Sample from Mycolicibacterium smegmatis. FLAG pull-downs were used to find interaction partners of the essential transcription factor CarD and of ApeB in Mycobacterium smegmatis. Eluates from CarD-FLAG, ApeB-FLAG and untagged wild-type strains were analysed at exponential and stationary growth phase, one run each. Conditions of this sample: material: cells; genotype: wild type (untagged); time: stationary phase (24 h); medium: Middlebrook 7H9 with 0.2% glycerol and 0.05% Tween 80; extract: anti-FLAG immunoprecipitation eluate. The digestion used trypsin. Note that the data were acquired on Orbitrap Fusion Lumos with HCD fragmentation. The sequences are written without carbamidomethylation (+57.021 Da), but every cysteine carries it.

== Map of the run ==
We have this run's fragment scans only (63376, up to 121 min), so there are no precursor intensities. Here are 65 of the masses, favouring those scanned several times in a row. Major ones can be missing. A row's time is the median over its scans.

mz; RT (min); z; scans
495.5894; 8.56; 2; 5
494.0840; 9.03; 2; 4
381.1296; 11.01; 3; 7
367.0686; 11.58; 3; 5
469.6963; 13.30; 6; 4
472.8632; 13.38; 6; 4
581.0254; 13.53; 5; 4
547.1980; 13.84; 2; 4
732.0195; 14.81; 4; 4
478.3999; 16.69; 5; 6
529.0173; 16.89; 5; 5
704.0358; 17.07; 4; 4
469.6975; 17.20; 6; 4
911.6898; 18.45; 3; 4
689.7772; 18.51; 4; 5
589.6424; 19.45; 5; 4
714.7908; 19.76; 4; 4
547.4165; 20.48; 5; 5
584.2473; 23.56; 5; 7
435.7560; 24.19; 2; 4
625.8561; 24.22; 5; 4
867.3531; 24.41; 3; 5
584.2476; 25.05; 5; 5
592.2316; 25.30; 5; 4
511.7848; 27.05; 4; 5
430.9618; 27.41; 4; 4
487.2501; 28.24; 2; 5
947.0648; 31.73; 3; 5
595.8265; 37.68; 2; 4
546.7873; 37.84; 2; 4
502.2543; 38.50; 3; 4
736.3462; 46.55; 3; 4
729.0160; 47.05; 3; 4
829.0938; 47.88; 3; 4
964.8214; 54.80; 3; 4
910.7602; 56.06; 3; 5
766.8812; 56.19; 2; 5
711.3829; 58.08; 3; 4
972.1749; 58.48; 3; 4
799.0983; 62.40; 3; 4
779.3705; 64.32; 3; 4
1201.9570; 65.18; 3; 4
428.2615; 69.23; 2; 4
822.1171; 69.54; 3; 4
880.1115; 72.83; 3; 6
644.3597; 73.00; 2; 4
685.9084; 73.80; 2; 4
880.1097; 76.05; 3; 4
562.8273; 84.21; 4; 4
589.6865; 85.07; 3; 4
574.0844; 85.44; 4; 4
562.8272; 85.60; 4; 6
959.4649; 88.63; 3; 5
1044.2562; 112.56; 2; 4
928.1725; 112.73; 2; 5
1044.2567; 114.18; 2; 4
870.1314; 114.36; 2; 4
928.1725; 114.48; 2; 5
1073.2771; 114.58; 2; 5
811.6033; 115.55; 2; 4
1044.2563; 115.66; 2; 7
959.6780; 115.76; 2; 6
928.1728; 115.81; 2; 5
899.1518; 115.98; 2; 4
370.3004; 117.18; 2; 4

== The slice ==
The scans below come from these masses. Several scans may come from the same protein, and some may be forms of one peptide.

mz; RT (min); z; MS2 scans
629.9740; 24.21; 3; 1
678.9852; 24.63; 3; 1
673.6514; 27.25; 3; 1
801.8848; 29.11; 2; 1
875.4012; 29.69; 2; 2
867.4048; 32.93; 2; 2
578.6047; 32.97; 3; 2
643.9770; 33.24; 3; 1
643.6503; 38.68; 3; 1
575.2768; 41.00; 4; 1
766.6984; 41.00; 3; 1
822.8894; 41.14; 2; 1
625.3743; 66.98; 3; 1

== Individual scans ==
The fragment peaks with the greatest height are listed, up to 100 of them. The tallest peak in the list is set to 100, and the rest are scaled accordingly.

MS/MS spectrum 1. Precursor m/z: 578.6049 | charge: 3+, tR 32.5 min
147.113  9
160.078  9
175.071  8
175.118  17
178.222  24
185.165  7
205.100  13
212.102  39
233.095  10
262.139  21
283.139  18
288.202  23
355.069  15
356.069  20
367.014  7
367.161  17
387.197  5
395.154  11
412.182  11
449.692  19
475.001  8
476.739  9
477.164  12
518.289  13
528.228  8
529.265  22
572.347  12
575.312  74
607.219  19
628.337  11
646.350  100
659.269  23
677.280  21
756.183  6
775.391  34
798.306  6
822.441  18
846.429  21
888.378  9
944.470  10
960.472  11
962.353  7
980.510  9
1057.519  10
Fragment matches: y1 at 175.12 | y2 at 288.20 | y4 at 518.29 | y5 at 575.31 | y6 at 646.35 | y7 at 775.39 | y8 at 846.43 | y9 at 960.47 | y10 at 1057.52 | y10²⁺ at 529.27 | b2 at 233.10 | b4 at 477.16 | b6 at 677.28 | b8 at 888.38 | y6-H2O at 628.34 | b6-H2O at 659.27 | a2 at 205.10 | internal-PN at 212.10 | internal-PNA at 283.14 | internal-PNAE at 412.18
Assignment: MTEDSLPNAEAGTEIR 0.99

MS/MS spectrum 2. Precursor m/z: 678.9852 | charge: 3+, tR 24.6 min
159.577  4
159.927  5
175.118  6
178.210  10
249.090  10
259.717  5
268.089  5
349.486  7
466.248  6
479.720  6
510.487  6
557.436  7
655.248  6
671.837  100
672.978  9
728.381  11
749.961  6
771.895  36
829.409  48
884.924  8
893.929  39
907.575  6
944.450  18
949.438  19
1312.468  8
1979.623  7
Fragment matches: y1 at 175.12 | y8²⁺ at 466.25 | y12²⁺ at 671.84 | y13²⁺ at 728.38 | y14²⁺ at 771.90 | y15²⁺ at 829.41 | y16²⁺ at 893.93 | y17²⁺ at 944.45 | b2 at 249.09 | y16-H2O²⁺ at 884.92 | parent-H2O³⁺ at 672.98
Assignment: M[Oxidation]TEDSLPNAEAGTEIRER 0.90

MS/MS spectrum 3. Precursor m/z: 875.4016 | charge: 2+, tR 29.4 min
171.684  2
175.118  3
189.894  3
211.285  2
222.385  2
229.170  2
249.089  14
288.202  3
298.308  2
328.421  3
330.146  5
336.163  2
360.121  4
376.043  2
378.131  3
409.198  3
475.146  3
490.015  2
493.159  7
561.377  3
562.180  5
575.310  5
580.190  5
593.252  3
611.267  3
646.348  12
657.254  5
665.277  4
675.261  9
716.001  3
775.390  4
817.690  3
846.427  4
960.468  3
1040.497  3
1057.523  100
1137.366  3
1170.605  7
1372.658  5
Compared with scan 1, the neutral mass is about 16.00 Da heavier. Shared peaks include scan 1's y1, y2, y5, y6, y7, y8, y9 and y10. Moved by the same mass: scan 1's b2 to 249.09, b4 to 493.16.
Fragment matches: y1 at 175.12 | y2 at 288.20 | y5 at 575.31 | y6 at 646.35 | y7 at 775.39 | y8 at 846.43 | y9 at 960.47 | y10 at 1057.52 | y11 at 1170.61 | y13 at 1372.66 | b2 at 249.09 | b3 at 378.13 | b4 at 493.16 | b5 at 580.19 | y10-NH3 at 1040.50 | b3-H2O at 360.12 | b4-H2O at 475.15 | b5-H2O at 562.18 | b6-H2O at 675.26
Assignment: M[Oxidation]TEDSLPNAEAGTEIR 0.99

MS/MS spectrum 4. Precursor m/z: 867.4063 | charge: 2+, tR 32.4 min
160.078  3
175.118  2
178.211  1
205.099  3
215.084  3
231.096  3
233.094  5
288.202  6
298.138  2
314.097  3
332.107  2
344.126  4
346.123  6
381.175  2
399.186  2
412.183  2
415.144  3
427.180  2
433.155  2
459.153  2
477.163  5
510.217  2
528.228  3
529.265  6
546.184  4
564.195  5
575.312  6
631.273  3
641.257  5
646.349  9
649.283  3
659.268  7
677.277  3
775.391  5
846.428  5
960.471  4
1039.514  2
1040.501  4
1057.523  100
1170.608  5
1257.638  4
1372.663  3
The same neutral mass as scan 1, in a different charge state and at about the same time. The peaks in common include scan 1's y2, y5, y6, y7, y8, y9, y10 and y10²⁺.
Fragment matches: y1 at 175.12 | y2 at 288.20 | y5 at 575.31 | y6 at 646.35 | y7 at 775.39 | y8 at 846.43 | y9 at 960.47 | y10 at 1057.52 | y10²⁺ at 529.27 | y11 at 1170.61 | y12 at 1257.64 | y13 at 1372.66 | b2 at 233.09 | b4 at 477.16 | b5 at 564.20 | b6 at 677.28 | y10-H2O at 1039.51 | y10-NH3 at 1040.50 | b2-H2O at 215.08 | b3-H2O at 344.13 | b4-H2O at 459.15 | b5-H2O at 546.18 | b6-H2O at 659.27 | a2 at 205.10 | a6 at 649.28 | internal-TE at 231.10 | internal-EDS-H2O at 314.10 | internal-EDS at 332.11 | internal-TED at 346.12 | internal-PNAE at 412.18 | internal-TEDS at 433.16
Assignment: MTEDSLPNAEAGTEIR 0.99

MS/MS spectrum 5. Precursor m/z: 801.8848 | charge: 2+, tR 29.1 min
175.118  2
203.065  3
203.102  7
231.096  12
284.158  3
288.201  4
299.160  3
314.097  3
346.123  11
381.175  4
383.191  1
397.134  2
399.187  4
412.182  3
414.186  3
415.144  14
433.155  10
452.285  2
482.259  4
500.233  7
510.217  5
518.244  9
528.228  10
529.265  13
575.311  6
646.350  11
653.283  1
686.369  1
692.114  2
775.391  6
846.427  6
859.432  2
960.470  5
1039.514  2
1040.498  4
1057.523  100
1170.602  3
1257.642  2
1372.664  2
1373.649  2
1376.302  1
Compared with scan 1, this peptide measures about 131.04 Da lighter. Shared peaks include that scan's y2, y5, y6, y7, y8, y9, y10 and y10²⁺. Moved by the same mass: that scan's b4 to 346.12 (b3 here).
Fragment matches: y1 at 175.12 | y2 at 288.20 | y5 at 575.31 | y6 at 646.35 | y7 at 775.39 | y8 at 846.43 | y9 at 960.47 | y10 at 1057.52 | y10²⁺ at 529.27 | y11 at 1170.60 | y12 at 1257.64 | y13 at 1372.66 | b2 at 231.10 | b3 at 346.12 | b4 at 433.16 | y10-H2O at 1039.51 | y10-NH3 at 1040.50 | b4-H2O at 415.14 | b5-H2O at 528.23 | a2 at 203.10 | internal-DS at 203.07 | internal-PNAE at 412.18
Assignment: TEDSLPNAEAGTEIR 0.99

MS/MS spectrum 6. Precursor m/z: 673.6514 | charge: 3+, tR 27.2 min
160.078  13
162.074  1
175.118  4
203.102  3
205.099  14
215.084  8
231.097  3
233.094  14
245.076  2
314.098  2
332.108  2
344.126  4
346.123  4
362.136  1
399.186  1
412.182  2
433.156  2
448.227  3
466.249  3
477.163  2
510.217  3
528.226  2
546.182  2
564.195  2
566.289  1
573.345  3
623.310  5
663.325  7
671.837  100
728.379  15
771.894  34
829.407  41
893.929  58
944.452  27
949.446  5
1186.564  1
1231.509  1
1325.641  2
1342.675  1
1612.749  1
Compared with scan 2, this peptide measures about 16.00 Da lighter. Recurring here: that scan's y1, y8²⁺, y12²⁺, y13²⁺, y14²⁺, y15²⁺, y16²⁺ and y17²⁺. Shifted by that mass: scan 2's b2 to 233.09.
Fragment matches: y1 at 175.12 | y4 at 573.35 | y8²⁺ at 466.25 | y10²⁺ at 566.29 | y11²⁺ at 623.31 | y12 at 1342.68 | y12²⁺ at 671.84 | y13²⁺ at 728.38 | y14²⁺ at 771.89 | y15²⁺ at 829.41 | y16²⁺ at 893.93 | y17²⁺ at 944.45 | b2 at 233.09 | b3 at 362.14 | b4 at 477.16 | b5 at 564.20 | y12-NH3 at 1325.64 | y12-NH3²⁺ at 663.33 | b2-H2O at 215.08 | b3-H2O at 344.13 | b5-H2O at 546.18 | a2 at 205.10 | internal-TE-CO at 203.10 | internal-TE at 231.10 | internal-ED at 245.08 | internal-EDS-H2O at 314.10 | internal-EDS at 332.11 | internal-TED at 346.12 | internal-PNAE at 412.18 | internal-TEDS at 433.16
Assignment: MTEDSLPNAEAGTEIRER 0.99

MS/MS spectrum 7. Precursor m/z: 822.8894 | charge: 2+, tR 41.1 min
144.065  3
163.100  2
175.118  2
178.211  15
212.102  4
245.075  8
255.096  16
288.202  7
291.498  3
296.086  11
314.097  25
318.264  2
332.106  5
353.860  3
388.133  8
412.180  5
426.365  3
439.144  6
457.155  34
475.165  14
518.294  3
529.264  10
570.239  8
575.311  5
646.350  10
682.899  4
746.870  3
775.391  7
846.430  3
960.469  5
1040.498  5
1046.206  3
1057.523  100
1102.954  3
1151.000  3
Against scan 5, this peptide measures about 42.01 Da heavier. Recurring here: that scan's y2, y5, y6, y7, y8, y9, y10 and y10²⁺. Shifted by that mass: scan 5's b3 to 388.13, b4 to 475.17.
Fragment matches: y1 at 175.12 | y2 at 288.20 | y4 at 518.29 | y5 at 575.31 | y6 at 646.35 | y7 at 775.39 | y8 at 846.43 | y9 at 960.47 | y10 at 1057.52 | y10²⁺ at 529.26 | b1 at 144.07 | b3 at 388.13 | b4 at 475.17 | y10-NH3 at 1040.50 | b2-H2O at 255.10 | b4-H2O at 457.16 | b5-H2O at 570.24 | internal-PN at 212.10 | internal-ED at 245.08 | internal-EDS-H2O at 314.10 | internal-EDS at 332.11 | internal-PNAE at 412.18
Assignment: [Acetyl]-TEDSLPNAEAGTEIR 0.99

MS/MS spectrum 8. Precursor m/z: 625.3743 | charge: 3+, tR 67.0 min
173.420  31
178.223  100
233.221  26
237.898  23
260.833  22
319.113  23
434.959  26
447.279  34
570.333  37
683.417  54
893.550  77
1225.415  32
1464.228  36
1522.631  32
Fragment matches: y5 at 570.33 | y6 at 683.42 | y8 at 893.55 | y8²⁺ at 447.28
Assignment: SISQIIEPLPLIVQAPR 0.60; another sequence or form 0.40

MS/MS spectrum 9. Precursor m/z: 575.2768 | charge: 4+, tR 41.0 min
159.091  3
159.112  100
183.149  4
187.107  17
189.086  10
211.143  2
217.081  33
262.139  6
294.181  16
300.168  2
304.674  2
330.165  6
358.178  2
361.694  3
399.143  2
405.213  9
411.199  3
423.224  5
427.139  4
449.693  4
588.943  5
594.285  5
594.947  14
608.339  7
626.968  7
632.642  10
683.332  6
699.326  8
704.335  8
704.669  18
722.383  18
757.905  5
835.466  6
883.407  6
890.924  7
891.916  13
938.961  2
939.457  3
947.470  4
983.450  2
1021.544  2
Fragment matches: y2 at 294.18 | y3 at 423.22 | y5 at 608.34 | y5²⁺ at 304.67 | y6 at 722.38 | y6²⁺ at 361.69 | y7 at 835.47 | y8 at 1021.54 | y14²⁺ at 891.92 | y14³⁺ at 594.95 | y15³⁺ at 632.64 | y17³⁺ at 704.67 | b2 at 187.11 | y3-H2O at 405.21 | y14-NH3²⁺ at 883.41 | y15-H2O²⁺ at 939.46 | a2 at 159.11 | internal-LP-CO at 183.15 | internal-SE-CO at 189.09 | internal-LP at 211.14 | internal-SE at 217.08 | internal-NGK at 300.17 | internal-SEL at 330.17 | internal-PIM[Oxidation] at 358.18 | immonium W at 159.09
Assignment: SVSELPIM[Oxidation]HQDWLNGKEFK with an aluminium ion in place of three protons (+23.958 Da) (unlocalised) 0.80; another sequence or form 0.20

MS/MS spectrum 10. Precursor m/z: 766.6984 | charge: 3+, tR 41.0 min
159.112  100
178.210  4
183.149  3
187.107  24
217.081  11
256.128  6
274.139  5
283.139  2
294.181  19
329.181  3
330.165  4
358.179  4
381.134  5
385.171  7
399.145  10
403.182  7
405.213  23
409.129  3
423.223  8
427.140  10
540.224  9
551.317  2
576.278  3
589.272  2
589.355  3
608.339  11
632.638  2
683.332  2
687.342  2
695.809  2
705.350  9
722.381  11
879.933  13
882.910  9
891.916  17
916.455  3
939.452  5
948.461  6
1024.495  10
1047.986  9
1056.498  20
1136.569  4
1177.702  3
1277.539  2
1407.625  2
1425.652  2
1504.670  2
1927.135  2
Fragment matches: y2 at 294.18 | y3 at 423.22 | y4 at 551.32 | y5 at 608.34 | y6 at 722.38 | y11 at 1425.65 | y14²⁺ at 891.92 | y15²⁺ at 948.46 | y17²⁺ at 1056.50 | b2 at 187.11 | b3 at 274.14 | b4 at 403.18 | b11 at 1277.54 | y3-H2O at 405.21 | y6-NH3 at 705.35 | y11-H2O at 1407.63 | y14-H2O²⁺ at 882.91 | y15-CH4SO²⁺ at 916.46 | y15-H2O²⁺ at 939.45 | y17-CH4SO²⁺ at 1024.50 | y17-NH3²⁺ at 1047.99 | b3-H2O at 256.13 | b4-H2O at 385.17 | a2 at 159.11 | internal-SE at 217.08 | internal-SEL at 330.17 | internal-PIM[Oxidation] at 358.18
Assignment: SVSELPIM[Oxidation]HQDWLNGKEFK, carrying an aluminium ion in place of three protons (+23.958 Da) at an undetermined site 0.85; another sequence or form 0.15

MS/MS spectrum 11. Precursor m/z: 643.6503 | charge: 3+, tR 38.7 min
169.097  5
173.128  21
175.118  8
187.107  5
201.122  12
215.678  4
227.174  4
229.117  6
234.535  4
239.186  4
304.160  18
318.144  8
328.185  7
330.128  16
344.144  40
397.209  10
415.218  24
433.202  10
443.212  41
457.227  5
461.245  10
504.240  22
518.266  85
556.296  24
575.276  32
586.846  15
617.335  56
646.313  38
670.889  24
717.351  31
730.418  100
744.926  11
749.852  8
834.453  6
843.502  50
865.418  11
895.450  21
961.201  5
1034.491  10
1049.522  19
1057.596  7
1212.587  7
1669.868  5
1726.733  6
Fragment matches: y1 at 175.12 | y2 at 304.16 | y3 at 433.20 | y4 at 504.24 | y5 at 575.28 | y6 at 646.31 | y7 at 717.35 | y10 at 1034.49 | b2 at 201.12 | b8 at 895.45 | b10 at 1049.52 | b11 at 1212.59 | a2 at 173.13 | internal-PGY at 318.14 | internal-AEE at 330.13
Assignment: SLLSEHLDPGYAAAAEER 0.99
Looks chimeric with: IDDVILVGGQTR (2+), giving b2 at 229.12 | b3 at 344.14 | b4 at 443.21 | y4 at 461.25 | y5 at 518.27 | b5 at 556.30 | y6 at 617.34 | y7 at 730.42 | y8 at 843.50 | y10 at 1057.60

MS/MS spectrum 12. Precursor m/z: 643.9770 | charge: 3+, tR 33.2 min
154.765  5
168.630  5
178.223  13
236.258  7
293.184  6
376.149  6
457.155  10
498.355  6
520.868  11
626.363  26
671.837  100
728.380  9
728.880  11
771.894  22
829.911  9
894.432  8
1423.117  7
Compared with scan 6, this peptide measures about 89.02 Da lighter. Recurring here: that scan's y12²⁺, y13²⁺ and y14²⁺.
Fragment matches: y12²⁺ at 671.84 | y13²⁺ at 728.38 | y14²⁺ at 771.89 | b4-H2O at 457.16 | y13²⁺ isotope at 728.88
Assignment: [Acetyl]-TEDSLPNAEAGTEIRER 0.60; another sequence or form 0.40

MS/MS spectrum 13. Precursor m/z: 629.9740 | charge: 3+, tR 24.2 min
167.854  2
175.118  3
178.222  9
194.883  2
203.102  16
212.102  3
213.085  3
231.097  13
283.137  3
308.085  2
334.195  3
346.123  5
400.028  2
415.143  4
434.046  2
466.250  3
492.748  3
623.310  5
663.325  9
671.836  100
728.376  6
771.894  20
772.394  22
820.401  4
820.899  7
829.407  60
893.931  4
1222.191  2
Compared with scan 6, the neutral mass is about 131.03 Da lighter. Shared peaks include scan 6's y1, y8²⁺, y11²⁺, y12²⁺, y13²⁺, y14²⁺, y15²⁺ and y16²⁺. Shifted by that mass: scan 6's b3 to 231.10 (b2 here), b4 to 346.12 (b3 here).
Fragment matches: y1 at 175.12 | y8²⁺ at 466.25 | y11²⁺ at 623.31 | y12²⁺ at 671.84 | y13²⁺ at 728.38 | y14²⁺ at 771.89 | y15²⁺ at 829.41 | y16²⁺ at 893.93 | b2 at 231.10 | b3 at 346.12 | y12-NH3²⁺ at 663.33 | y15-H2O²⁺ at 820.40 | y15-NH3²⁺ at 820.90 | b2-H2O at 213.09 | b4-H2O at 415.14 | a2 at 203.10 | internal-PN at 212.10 | internal-PNA at 283.14 | y14²⁺ isotope at 772.39
Assignment: TEDSLPNAEAGTEIRER 0.99

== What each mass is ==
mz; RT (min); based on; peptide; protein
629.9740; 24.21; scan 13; TEDSLPNAEAGTEIRER; Integral membrane protein (A0QZZ8)
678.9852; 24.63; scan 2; M[Oxidation]TEDSLPNAEAGTEIRER; Integral membrane protein (A0QZZ8)
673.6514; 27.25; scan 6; MTEDSLPNAEAGTEIRER; Integral membrane protein (A0QZZ8)
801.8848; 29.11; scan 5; TEDSLPNAEAGTEIR; Integral membrane protein (A0QZZ8)
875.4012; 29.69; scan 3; M[Oxidation]TEDSLPNAEAGTEIR; Integral membrane protein (A0QZZ8)
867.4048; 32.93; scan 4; MTEDSLPNAEAGTEIR; Integral membrane protein (A0QZZ8)
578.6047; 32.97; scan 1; MTEDSLPNAEAGTEIR; Integral membrane protein (A0QZZ8)
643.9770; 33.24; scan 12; [Acetyl]-TEDSLPNAEAGTEIRER (uncertain); Integral membrane protein (A0QZZ8), if the peptide is right
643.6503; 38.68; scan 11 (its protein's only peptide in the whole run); SLLSEHLDPGYAAAAEER; Membrane associated protein (I7FMT6) (rests on one peptide)
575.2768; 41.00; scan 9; SVSELPIM[Oxidation]HQDWLNGKEFK and an aluminium ion in place of three protons (+23.958 Da), position not fixed by the fragments (uncertain); -
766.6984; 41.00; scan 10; SVSELPIM[Oxidation]HQDWLNGKEFK + an aluminium ion in place of three protons (+23.958 Da) (site open); -
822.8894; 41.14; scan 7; [Acetyl]-TEDSLPNAEAGTEIR; Integral membrane protein (A0QZZ8)
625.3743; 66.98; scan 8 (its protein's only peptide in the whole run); SISQIIEPLPLIVQAPR (uncertain); ABC transporter, permease/ATP-binding protein (A0QYH1), if the peptide is right (rests on one peptide)

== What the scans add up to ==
- Scans 1, 2, 3, 4, 5, 6, 7 and 13: 4 peptides of Integral membrane protein (MSMEG_4209, A0QZZ8). These scans cover residues 1-18 of its 178 residues. Scan 12 may belong here too.